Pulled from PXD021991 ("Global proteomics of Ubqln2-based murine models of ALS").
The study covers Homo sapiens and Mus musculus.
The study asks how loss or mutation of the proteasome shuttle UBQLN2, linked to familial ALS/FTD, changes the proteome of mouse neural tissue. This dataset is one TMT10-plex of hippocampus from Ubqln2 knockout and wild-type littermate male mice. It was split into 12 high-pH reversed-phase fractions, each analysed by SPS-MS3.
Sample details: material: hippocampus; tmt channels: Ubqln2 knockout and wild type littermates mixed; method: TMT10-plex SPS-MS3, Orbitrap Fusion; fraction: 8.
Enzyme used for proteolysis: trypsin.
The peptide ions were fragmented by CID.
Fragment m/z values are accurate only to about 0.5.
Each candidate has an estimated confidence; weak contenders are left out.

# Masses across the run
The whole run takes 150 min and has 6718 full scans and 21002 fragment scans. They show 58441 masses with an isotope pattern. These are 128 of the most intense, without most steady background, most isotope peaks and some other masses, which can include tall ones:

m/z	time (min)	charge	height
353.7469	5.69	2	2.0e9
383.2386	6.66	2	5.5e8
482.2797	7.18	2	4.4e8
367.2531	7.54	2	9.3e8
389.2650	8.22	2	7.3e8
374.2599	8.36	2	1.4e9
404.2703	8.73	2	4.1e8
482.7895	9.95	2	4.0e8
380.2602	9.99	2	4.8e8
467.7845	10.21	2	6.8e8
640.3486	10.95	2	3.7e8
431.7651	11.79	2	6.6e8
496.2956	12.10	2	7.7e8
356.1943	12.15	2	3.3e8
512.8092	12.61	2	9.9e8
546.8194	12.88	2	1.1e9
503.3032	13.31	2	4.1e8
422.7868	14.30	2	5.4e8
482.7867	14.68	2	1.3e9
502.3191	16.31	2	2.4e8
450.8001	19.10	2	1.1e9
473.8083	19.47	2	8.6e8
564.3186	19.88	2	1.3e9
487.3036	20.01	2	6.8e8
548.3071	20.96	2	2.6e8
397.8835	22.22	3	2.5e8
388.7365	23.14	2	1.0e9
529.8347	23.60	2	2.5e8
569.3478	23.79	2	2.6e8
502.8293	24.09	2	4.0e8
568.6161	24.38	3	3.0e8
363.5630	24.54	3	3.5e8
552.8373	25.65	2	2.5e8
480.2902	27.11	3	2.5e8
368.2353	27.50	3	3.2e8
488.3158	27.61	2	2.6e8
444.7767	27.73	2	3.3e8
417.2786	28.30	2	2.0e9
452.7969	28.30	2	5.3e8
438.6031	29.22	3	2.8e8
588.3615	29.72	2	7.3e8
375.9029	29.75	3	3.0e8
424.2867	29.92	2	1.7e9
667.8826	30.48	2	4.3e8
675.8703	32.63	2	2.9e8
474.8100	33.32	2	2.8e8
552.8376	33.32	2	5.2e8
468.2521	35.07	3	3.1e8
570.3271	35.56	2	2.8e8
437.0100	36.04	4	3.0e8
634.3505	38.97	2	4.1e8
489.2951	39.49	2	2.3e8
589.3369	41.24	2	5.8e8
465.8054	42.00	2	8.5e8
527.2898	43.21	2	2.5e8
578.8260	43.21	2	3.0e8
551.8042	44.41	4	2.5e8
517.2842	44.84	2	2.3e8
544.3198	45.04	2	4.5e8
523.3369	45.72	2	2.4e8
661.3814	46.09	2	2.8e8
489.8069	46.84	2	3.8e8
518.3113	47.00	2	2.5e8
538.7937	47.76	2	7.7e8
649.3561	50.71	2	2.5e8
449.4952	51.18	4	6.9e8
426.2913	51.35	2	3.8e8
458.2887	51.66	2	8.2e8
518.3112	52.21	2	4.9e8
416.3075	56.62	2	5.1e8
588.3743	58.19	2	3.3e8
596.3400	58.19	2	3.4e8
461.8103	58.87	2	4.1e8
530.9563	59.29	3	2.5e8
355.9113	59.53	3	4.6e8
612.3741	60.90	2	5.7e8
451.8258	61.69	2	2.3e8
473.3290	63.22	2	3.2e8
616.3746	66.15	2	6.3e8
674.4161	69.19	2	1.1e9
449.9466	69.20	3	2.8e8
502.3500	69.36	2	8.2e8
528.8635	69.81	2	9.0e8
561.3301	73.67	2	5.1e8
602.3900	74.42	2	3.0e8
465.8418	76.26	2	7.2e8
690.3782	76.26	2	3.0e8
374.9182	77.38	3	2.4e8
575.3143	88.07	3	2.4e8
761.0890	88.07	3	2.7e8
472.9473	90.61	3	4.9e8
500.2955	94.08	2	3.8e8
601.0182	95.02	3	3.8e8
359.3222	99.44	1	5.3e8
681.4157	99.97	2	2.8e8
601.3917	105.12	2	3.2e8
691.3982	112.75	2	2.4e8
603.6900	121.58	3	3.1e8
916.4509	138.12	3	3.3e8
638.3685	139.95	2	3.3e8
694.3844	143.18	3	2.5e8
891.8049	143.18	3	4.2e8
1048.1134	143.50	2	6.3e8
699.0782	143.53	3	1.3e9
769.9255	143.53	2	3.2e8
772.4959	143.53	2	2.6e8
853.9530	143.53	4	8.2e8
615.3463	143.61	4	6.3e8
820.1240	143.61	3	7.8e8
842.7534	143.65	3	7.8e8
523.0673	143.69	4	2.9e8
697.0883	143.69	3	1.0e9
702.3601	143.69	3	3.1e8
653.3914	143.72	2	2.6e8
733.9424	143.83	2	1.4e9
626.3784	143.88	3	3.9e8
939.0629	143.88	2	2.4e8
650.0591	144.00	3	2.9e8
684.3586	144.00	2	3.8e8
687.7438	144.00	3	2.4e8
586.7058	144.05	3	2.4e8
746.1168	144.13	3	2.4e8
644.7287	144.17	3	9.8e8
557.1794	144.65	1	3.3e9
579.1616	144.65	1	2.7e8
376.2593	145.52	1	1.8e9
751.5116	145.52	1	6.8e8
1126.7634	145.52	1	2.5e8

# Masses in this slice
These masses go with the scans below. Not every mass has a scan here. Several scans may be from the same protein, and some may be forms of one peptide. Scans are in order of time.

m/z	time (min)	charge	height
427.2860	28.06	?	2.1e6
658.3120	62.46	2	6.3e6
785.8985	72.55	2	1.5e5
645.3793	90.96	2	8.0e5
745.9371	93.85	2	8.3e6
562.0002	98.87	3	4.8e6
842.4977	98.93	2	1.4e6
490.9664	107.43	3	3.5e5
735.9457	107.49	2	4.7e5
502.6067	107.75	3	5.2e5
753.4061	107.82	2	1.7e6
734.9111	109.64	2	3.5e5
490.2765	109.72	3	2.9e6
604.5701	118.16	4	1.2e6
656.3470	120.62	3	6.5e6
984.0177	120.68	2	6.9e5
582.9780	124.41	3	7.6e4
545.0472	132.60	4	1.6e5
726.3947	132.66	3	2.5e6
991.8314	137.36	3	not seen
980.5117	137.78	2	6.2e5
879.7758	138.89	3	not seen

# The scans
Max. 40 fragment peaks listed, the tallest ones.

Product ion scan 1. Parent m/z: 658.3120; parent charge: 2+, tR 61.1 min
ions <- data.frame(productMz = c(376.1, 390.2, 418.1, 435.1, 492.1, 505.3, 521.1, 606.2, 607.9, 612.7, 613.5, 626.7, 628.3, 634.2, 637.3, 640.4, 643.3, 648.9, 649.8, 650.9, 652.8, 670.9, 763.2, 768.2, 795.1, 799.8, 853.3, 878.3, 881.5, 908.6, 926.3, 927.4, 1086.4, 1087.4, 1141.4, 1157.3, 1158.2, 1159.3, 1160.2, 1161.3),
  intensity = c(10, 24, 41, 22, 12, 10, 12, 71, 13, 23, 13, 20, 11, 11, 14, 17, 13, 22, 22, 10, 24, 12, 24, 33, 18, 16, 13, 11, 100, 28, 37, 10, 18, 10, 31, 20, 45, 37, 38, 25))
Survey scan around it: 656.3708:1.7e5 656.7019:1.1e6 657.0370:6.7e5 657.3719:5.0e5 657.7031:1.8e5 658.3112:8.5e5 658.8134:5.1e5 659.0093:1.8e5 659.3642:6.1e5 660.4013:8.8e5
Peak identities:
ion	m/z
b1	390.2
y3-NH3	418.1
y3	435.1
b2	521.1
b4	768.2
y6	795.1
b5	881.5
y7	926.3
y7 M+1	927.4
b7	1141.4
Putative IDs:
1) [TMT6plex]-C[Carbamidomethyl]MSC[Carbamidomethyl]LPYR	almost certain
Source protein: Receptor-type tyrosine-protein phosphatase zeta (Ptprz1, B9EKR1)

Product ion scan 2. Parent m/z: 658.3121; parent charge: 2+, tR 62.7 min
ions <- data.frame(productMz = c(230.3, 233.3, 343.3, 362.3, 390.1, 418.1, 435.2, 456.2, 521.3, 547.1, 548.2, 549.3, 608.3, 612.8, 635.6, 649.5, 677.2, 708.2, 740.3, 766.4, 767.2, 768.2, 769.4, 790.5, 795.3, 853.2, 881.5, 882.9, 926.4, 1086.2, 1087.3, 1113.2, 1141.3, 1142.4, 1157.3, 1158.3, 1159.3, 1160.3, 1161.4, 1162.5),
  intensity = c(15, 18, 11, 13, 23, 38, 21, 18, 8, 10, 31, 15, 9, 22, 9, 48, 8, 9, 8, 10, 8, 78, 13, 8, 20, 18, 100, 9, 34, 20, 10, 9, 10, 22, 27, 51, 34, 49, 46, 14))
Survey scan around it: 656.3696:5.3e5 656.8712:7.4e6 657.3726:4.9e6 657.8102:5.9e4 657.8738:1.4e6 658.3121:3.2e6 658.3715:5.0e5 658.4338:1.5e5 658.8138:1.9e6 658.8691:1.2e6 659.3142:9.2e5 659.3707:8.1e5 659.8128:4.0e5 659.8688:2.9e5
The same precursor as scan 1, but 2 min later. Recurring here: that scan's b1, b2, b4, b5, b7, y3, y6 and y7.
Peak identities:
ion	m/z
a1	362.3
b1	390.1
y3-NH3	418.1
y3	435.2
b2	521.3
y4	548.2
y4 M+1	549.3
b3	608.3
precursor-H2O++	649.5
y5	708.2
b4	768.2
b4 M+1	769.4
y6	795.3
b5	881.5
y7	926.4
b7	1141.3
Putative IDs:
1) [TMT6plex]-C[Carbamidomethyl]MSC[Carbamidomethyl]LPYR	almost certain
Source protein: Receptor-type tyrosine-protein phosphatase zeta (Ptprz1, B9EKR1)

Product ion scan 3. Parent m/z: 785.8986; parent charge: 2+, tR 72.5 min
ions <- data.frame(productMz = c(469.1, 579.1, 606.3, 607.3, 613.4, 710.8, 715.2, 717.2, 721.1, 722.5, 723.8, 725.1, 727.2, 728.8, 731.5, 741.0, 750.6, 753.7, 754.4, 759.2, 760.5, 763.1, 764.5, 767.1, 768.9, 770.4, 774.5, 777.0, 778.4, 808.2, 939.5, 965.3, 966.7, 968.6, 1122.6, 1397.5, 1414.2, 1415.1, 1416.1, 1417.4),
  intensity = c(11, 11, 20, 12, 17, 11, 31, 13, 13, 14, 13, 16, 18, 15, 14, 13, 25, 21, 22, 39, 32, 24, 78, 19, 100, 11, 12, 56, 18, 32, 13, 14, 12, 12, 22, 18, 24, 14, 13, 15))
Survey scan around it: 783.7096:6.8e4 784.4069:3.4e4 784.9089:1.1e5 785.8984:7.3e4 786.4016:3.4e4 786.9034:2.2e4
Peak identities:
ion	m/z
y5	579.1
b4	606.3
b6	764.5
precursor-H2O++	777.0
y9	965.3
Putative IDs:
1) [TMT6plex]-GYGVGTPMGSPYR	highly likely
Source protein: Glutamate receptor ionotropic, kainate 2 (Grik2, P39087)

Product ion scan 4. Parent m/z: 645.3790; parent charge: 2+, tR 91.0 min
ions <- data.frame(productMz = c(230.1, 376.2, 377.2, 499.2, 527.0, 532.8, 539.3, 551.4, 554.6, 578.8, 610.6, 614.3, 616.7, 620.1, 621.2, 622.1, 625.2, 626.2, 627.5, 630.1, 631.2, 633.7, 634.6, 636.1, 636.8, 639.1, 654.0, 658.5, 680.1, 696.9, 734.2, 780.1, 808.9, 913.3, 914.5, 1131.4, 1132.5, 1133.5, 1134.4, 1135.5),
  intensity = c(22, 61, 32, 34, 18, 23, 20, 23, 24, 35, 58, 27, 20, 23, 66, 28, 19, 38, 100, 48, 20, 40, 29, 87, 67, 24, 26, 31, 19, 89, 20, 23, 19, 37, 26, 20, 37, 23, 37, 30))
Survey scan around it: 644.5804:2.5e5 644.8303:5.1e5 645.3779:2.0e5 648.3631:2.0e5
Peak identities:
ion	m/z
y1	376.2
y2	539.3
b3	551.4
y3	626.2
precursor-H2O++	636.1
y6	913.3
Putative IDs:
1) [TMT6plex]-FSSLSYK[TMT6plex]	highly likely
2) [TMT6plex]-FISSSYK[TMT6plex]	less likely
The evidence is split between these peptides.
Source protein: Phosphoprotein associated with glycosphingolipid-enriched microdomains 1 (Pag1, Q3U1F9)

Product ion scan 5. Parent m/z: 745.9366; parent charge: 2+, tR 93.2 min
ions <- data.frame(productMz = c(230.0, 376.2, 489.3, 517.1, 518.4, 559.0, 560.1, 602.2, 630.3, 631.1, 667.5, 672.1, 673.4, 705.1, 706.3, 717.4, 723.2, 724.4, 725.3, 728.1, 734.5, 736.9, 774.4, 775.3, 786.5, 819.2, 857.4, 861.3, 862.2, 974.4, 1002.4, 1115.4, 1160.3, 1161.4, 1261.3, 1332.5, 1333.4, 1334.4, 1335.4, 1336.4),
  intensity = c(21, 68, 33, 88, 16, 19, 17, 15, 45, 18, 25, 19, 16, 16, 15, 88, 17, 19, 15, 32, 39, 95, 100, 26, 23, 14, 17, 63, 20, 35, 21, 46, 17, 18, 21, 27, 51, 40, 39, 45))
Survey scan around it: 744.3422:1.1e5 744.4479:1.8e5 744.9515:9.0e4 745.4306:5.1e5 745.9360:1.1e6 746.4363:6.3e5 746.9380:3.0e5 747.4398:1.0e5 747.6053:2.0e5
Peak identities:
ion	m/z
y1	376.2
a3	489.3
b3	517.1
a4	602.2
b4	630.3
y4	705.1
precursor-H2O++	736.9
b5	786.5
b6	857.4
y5	861.3
y5 M+1	862.2
y6	974.4
b8	1115.4
Putative IDs:
1) [TMT6plex]-ASELRAEEK[TMT6plex]	less likely
2) [TMT6plex]-TVM[Oxidation]GAAPELK[TMT6plex]	less likely
The evidence is split between these peptides.
Source protein: Fas-binding factor 1 (FBF1, Q8TES7, Homo sapiens), if the peptide is right

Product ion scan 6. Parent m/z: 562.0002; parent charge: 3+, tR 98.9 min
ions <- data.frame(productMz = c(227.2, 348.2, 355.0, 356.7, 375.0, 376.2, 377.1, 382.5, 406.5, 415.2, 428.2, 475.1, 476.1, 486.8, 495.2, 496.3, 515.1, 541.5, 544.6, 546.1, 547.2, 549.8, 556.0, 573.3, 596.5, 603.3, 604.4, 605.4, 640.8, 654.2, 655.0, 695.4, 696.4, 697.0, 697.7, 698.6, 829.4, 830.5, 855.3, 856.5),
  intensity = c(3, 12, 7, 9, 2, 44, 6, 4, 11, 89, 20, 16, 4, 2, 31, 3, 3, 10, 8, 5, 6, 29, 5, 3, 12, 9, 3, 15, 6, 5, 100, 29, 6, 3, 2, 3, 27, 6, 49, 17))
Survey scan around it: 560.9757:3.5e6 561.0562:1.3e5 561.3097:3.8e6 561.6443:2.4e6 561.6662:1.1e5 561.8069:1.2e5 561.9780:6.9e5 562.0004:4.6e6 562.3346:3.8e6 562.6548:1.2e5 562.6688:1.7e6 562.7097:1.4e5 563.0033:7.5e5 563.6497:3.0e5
Peak identities:
ion	m/z
b5++	348.2
y1	376.2
y1 M+1	377.1
y5++	415.2
b6++	428.2
y2	475.1
y2 M+1	476.1
y6++	495.2
b8++	541.5
y7++	544.6
b4 or b9-H2O++	596.5
y3	603.3
y3 M+1	604.4
b9++	605.4
b10++	655.0
b5	695.4
b5 M+1	696.4
y5	829.4
y5 M+1	830.5
b6	855.3
b6 M+1	856.5
Putative IDs:
1) [TMT6plex]-VAPVVC[Carbamidomethyl]PEQVK[TMT6plex]	almost certain
Source protein: Protein IMPACT (Impact, O55091)

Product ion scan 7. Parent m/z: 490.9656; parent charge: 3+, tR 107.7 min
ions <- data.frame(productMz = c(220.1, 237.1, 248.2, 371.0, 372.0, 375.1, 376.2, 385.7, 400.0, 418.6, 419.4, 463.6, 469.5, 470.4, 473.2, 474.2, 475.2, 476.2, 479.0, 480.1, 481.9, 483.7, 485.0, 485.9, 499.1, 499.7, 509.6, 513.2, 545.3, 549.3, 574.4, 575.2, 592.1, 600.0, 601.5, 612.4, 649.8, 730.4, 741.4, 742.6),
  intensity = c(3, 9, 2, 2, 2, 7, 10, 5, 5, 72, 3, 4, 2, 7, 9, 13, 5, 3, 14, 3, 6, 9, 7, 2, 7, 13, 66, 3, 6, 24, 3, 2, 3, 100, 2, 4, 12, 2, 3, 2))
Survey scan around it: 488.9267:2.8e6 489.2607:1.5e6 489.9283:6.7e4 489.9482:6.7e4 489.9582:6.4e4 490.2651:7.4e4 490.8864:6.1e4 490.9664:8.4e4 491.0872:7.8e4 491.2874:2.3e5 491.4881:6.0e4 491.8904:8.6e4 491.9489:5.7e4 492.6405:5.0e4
Peak identities:
ion	m/z
y3	375.1
y4	474.2
y4 M+1	475.2
b8++	499.7
b3	513.2
y5	545.3
b9++	549.3
b4	612.4
y7	730.4
b5	741.4
Putative IDs:
1) [TMT6plex]-ALVVEGQAVSLR	highly likely
Source protein: Leucine-rich repeat and fibronectin type III domain-containing protein 1 (Lrfn1, Q2WF71)

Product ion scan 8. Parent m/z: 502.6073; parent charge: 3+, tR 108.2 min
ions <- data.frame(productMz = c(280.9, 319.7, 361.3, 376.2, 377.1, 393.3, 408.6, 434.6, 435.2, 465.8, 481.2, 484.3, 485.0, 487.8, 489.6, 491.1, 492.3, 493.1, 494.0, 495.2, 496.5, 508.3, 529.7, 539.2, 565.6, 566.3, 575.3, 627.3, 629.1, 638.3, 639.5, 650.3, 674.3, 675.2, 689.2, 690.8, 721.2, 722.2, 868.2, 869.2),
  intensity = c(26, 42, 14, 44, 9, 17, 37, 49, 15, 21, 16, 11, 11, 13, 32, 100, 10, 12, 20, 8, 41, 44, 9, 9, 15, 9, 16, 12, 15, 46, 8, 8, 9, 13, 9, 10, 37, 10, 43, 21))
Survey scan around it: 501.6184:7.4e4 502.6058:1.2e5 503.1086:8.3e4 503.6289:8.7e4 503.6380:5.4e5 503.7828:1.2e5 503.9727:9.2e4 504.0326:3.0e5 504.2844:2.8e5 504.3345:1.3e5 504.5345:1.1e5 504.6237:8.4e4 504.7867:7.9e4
Peak identities:
ion	m/z
y3++	319.7
b4++	361.3
y1	376.2
y1 M+1	377.1
y4++	393.3
b5++	434.6
y2	491.1
y2 M+1	492.3
y6++ or a2	493.1
precursor-H2O+++	496.5
b6++	508.3
b7++	565.6
y3	638.3
b3	650.3
b4	721.2
b4 M+1	722.2
b5	868.2
b5 M+1	869.2
Putative IDs:
1) [TMT6plex]-YQEAFFDK[TMT6plex]	almost certain
Source protein: Dedicator of cytokinesis protein 3 (Dock3, Q8CIQ7)

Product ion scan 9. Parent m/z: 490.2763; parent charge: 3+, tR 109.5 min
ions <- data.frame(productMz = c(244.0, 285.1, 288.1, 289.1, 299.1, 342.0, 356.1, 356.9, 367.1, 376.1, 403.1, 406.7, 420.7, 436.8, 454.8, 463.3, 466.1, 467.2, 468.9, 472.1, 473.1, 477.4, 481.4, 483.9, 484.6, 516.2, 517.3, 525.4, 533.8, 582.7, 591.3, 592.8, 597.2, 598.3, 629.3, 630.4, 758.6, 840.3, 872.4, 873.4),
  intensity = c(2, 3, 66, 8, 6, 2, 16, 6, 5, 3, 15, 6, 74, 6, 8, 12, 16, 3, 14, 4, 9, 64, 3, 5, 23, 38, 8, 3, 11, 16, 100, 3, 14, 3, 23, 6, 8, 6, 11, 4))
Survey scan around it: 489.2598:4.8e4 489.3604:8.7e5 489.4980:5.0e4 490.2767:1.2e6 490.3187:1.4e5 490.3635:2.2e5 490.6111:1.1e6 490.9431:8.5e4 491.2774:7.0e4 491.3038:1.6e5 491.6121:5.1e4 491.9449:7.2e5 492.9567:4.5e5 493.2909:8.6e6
Peak identities:
ion	m/z
y2	288.1
b3++	299.1
b4++	356.1
b1	367.1
y3	403.1
b5++	420.7
y7++	436.8
b2	466.1
b2 M+1	467.2
b6++	477.4
y4	516.2
y4 M+1	517.3
b7++	533.8
b8-NH3++ or b8-H2O++	582.7
b8++	591.3
b3	597.2
b3 M+1	598.3
y5	629.3
y5 M+1	630.4
b5	840.3
y7	872.4
y7 M+1	873.4
Putative IDs:
1) [TMT6plex]-HVMNELIDLR	almost certain
Source protein: Dedicator of cytokinesis protein 3 (Dock3, Q8CIQ7)

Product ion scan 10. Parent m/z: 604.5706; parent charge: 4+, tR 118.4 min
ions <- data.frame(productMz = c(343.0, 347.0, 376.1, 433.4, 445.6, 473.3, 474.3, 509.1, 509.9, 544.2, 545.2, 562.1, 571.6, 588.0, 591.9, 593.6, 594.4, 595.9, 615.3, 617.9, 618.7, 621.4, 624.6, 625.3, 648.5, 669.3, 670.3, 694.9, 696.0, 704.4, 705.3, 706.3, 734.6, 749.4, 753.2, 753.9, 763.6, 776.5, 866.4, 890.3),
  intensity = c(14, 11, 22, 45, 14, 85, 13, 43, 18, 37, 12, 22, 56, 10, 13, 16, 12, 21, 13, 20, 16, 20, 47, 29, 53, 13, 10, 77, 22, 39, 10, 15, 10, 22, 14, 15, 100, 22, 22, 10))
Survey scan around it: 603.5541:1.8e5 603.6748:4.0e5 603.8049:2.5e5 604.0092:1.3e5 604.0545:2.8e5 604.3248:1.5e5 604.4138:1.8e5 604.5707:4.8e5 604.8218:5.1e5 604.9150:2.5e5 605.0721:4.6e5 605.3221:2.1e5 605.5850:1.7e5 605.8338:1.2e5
Peak identities:
ion	m/z
y1	376.1
b3++	433.4
y5++	445.6
y2	473.3
y2 M+1	474.3
b9+++	509.1
y3	544.2
y3 M+1	545.2
b10+++	571.6
y7++	588.0
b7++	621.4
b11+++	624.6
b12+++	648.5
b8++	694.9
y4	704.4
y4 M+1	705.3
b9++	763.6
y5	890.3
Putative IDs:
1) [TMT6plex]-K[TMT6plex]YDSTGMFHWC[Carbamidomethyl]APK[TMT6plex]	almost certain
Source protein: Calcium-activated potassium channel subunit alpha-1 (Kcnma1, Q08460)

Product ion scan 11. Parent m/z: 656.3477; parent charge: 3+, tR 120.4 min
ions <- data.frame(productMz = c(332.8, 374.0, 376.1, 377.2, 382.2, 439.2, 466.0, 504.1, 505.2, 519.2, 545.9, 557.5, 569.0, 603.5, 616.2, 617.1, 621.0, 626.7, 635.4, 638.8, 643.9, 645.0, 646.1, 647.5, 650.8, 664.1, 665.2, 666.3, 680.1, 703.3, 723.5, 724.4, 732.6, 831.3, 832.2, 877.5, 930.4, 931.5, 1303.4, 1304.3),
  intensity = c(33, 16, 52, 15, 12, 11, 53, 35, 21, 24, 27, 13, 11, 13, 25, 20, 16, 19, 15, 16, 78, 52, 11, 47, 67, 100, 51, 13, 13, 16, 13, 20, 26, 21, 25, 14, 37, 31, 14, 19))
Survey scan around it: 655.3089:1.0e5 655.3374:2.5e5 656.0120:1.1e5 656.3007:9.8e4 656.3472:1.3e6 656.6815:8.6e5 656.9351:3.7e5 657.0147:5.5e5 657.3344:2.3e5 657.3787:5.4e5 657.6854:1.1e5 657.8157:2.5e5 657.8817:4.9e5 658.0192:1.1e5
Peak identities:
ion	m/z
y3++	332.8
y1	376.1
y1 M+1	377.2
y4++	382.2
y5++	439.2
b6++	466.0
y2	504.1
y6++	519.2
b7++	545.9
y7++	569.0
b3	616.2
y3	664.1
y3 M+1	665.2
b4	703.3
b10++ or y10++	732.6
b5	831.3
b6	930.4
b9	1303.4
Putative IDs:
1) [TMT6plex]-SWLSQVC[Carbamidomethyl]NVC[Carbamidomethyl]QK[TMT6plex]	almost certain
Source protein: Kinase suppressor of Ras 1 (Ksr1, Q61097)

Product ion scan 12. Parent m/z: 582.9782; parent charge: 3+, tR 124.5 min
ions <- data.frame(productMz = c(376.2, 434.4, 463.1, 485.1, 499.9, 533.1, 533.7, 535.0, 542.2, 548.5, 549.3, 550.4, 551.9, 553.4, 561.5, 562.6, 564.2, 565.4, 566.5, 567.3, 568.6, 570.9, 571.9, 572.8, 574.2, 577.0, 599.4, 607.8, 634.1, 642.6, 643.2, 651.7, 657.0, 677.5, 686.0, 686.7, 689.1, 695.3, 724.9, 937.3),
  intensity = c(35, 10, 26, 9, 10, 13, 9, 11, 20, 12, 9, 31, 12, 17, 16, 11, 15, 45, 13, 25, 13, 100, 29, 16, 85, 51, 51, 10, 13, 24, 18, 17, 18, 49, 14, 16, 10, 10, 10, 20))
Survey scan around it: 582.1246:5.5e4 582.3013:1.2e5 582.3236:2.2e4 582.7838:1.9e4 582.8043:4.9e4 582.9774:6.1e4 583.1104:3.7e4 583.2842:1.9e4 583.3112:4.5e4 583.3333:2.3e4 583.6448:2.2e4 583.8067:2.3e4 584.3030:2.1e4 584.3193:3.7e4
Peak identities:
ion	m/z
y1	376.2
y2	463.1
b6++	485.1
y3	550.4
precursor-H2O+++	577.0
b8++	599.4
y10++	686.0
Putative IDs:
1) [TMT6plex]-M[Oxidation]C[Carbamidomethyl]ALFTDLSSK[TMT6plex]	highly likely
Source protein: Dedicator of cytokinesis protein 3 (Dock3, Q8CIQ7)

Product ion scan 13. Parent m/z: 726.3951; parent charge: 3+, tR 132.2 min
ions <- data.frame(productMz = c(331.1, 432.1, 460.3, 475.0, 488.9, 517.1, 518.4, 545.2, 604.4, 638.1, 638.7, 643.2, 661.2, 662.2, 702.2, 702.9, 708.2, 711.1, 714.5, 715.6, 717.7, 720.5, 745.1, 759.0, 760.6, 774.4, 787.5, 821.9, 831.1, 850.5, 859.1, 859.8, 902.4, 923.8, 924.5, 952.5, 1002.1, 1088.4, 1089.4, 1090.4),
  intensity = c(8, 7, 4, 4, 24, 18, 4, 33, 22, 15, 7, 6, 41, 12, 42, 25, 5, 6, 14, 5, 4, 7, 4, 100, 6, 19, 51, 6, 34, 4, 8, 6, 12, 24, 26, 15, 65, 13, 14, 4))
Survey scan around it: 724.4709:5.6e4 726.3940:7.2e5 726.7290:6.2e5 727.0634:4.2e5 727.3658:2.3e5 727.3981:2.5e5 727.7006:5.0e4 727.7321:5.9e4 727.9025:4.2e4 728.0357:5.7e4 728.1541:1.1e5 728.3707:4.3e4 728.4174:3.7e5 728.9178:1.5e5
Peak identities:
ion	m/z
y3	331.1
b6++	432.1
y4	460.3
b7++	488.9
y5	517.1
y10++ or b8++	545.2
y6	604.4
b9++	638.1
y7-H2O	643.2
y7	661.2
y7 M+1	662.2
b10++	702.2
precursor-H2O+++	720.5
b11++	759.0
y8	774.4
b12++	787.5
b13-H2O++	821.9
b13++	831.1
b14-H2O++	850.5
y9	902.4
b15++	924.5
b16++	952.5
b17++	1002.1
y10	1088.4
b8	1089.4
b8 M+1	1090.4
Putative IDs:
1) [TMT6plex]-HQPAEALIWQIGSGEGVR	almost certain
Source protein: Kinase suppressor of Ras 1 (Ksr1, Q61097)

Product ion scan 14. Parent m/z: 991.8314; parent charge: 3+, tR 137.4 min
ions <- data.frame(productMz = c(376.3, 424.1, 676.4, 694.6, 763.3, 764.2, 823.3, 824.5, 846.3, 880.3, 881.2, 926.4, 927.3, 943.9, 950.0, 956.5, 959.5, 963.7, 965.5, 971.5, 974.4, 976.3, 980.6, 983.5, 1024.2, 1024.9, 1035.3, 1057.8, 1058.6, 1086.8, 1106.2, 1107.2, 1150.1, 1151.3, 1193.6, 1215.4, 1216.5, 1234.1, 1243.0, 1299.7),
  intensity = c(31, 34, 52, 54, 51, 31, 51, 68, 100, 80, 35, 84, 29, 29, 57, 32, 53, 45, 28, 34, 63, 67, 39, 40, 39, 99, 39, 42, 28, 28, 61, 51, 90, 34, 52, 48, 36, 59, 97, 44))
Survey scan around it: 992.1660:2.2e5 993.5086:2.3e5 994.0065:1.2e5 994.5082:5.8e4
Peak identities:
ion	m/z
y1	376.3
y4	676.4
b10++	694.6
y5	763.3
y5 M+1	764.2
b12++	823.3
b5	846.3
b13++	880.3
y6	926.4
y6 M+1	927.3
y15++	965.5
b16++	1024.9
b17++	1106.2
y9	1215.4
y9 M+1	1216.5
b20++	1243.0
b21++	1299.7
Putative IDs:
1) [TMT6plex]-SREEDPTLTEEEISAMYSSVNK[TMT6plex]	almost certain
Source protein: Phosphoprotein associated with glycosphingolipid-enriched microdomains 1 (Pag1, Q3U1F9)

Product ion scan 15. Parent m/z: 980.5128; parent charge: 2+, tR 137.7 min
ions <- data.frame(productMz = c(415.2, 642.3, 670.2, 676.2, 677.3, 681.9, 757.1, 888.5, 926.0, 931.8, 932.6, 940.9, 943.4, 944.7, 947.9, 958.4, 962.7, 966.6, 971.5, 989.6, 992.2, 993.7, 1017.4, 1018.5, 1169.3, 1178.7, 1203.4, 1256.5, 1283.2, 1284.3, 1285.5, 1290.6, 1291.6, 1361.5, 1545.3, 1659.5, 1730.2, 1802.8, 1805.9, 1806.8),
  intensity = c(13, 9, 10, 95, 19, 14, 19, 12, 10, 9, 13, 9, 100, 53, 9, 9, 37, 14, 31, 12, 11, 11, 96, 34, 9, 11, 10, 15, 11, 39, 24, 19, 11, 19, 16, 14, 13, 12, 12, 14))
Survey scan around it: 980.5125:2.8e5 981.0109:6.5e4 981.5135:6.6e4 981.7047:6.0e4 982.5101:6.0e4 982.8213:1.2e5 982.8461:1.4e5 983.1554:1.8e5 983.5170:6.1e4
Peak identities:
ion	m/z
b3	415.2
a6	642.3
b6	670.2
y6	676.2
y6 M+1	677.3
b7	757.1
b8	888.5
y9	943.4
precursor-H2O++	971.5
b9	1017.4
b9 M+1	1018.5
y11	1203.4
a12	1256.5
b12	1284.3
b12 M+1	1285.5
y12	1290.6
y12 M+1	1291.6
y13	1361.5
y17	1659.5
Putative IDs:
1) [TMT6plex]-AGGPSASMEPGIPFSIGR	highly likely
Source protein: Dystrophia myotonica WD repeat-containing protein (Dmwd, Q08274)

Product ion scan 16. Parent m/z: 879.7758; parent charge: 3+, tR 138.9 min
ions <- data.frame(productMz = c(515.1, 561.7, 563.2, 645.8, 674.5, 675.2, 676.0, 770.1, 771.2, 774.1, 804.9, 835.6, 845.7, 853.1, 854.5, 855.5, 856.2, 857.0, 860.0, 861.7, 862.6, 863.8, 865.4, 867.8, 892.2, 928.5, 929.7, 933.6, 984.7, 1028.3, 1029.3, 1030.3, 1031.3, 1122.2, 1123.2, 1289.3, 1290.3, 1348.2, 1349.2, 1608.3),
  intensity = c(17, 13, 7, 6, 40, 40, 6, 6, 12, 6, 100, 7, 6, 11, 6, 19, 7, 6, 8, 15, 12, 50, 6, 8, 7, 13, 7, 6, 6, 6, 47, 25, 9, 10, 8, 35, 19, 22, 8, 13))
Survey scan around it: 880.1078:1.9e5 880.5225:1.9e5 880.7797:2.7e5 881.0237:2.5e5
Peak identities:
ion	m/z
b8++	515.1
y7++	561.7
y9++	674.5
y11++	804.9
y12++	855.5
b7	928.5
b7 M+1	929.7
y14++	984.7
b8	1029.3
b8 M+1	1030.3
y7	1122.2
y7 M+1	1123.2
b10	1289.3
b10 M+1	1290.3
y9	1348.2
y9 M+1	1349.2
y11	1608.3
Putative IDs:
1) [TMT6plex]-APASLC[Carbamidomethyl]VTPYPEPSEC[Carbamidomethyl]SWK[TMT6plex]	highly likely
Source protein: Valine--tRNA ligase (Vars1, Q9Z1Q9)

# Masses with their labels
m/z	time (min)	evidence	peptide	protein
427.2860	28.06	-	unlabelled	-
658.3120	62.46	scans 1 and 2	[TMT6plex]-C[Carbamidomethyl]MSC[Carbamidomethyl]LPYR	Ptprz1
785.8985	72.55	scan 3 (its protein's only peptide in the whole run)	[TMT6plex]-GYGVGTPMGSPYR	Grik2 (rests on one peptide)
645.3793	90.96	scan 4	[TMT6plex]-FSSLSYK[TMT6plex]	Pag1
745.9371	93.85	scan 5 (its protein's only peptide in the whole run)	[TMT6plex]-ASELRAEEK[TMT6plex] (only a guess)	FBF1, if the peptide is right (rests on one peptide)
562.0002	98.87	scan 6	[TMT6plex]-VAPVVC[Carbamidomethyl]PEQVK[TMT6plex]	Impact
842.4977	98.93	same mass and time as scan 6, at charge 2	[TMT6plex]-VAPVVC[Carbamidomethyl]PEQVK[TMT6plex]	Impact
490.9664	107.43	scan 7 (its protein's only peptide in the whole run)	[TMT6plex]-ALVVEGQAVSLR	Lrfn1 (rests on one peptide)
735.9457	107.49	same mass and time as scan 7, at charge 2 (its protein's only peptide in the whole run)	[TMT6plex]-ALVVEGQAVSLR	Lrfn1 (rests on one peptide)
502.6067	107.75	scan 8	[TMT6plex]-YQEAFFDK[TMT6plex]	Dock3
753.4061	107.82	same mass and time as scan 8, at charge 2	[TMT6plex]-YQEAFFDK[TMT6plex]	Dock3
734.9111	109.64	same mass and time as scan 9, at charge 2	[TMT6plex]-HVMNELIDLR	Dock3
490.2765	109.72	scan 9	[TMT6plex]-HVMNELIDLR	Dock3
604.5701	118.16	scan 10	[TMT6plex]-K[TMT6plex]YDSTGMFHWC[Carbamidomethyl]APK[TMT6plex]	Kcnma1
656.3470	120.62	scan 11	[TMT6plex]-SWLSQVC[Carbamidomethyl]NVC[Carbamidomethyl]QK[TMT6plex]	Ksr1
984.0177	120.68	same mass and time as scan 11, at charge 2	[TMT6plex]-SWLSQVC[Carbamidomethyl]NVC[Carbamidomethyl]QK[TMT6plex]	Ksr1
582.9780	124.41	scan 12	[TMT6plex]-M[Oxidation]C[Carbamidomethyl]ALFTDLSSK[TMT6plex]	Dock3
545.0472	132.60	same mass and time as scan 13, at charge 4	[TMT6plex]-HQPAEALIWQIGSGEGVR	Ksr1
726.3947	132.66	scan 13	[TMT6plex]-HQPAEALIWQIGSGEGVR	Ksr1
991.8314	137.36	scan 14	[TMT6plex]-SREEDPTLTEEEISAMYSSVNK[TMT6plex]	Pag1
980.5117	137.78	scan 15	[TMT6plex]-AGGPSASMEPGIPFSIGR	Dmwd
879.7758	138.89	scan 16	[TMT6plex]-APASLC[Carbamidomethyl]VTPYPEPSEC[Carbamidomethyl]SWK[TMT6plex]	Vars1

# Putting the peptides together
- Scans 4 and 14: 2 peptides of Phosphoprotein associated with glycosphingolipid-enriched microdomains 1 (Pag1, Q3U1F9). These scans cover residues 291-319 of its 429 residues.
- Scans 8, 9 and 12: 3 peptides of Dedicator of cytokinesis protein 3 (Dock3, Q8CIQ7). These scans cover residues 117-126, 271-281 and 1556-1563 of its 2027 residues.
- Scans 11 and 13: 2 peptides of Kinase suppressor of Ras 1 (Ksr1, Q61097). These scans cover residues 340-351 and 773-790 of its 873 residues.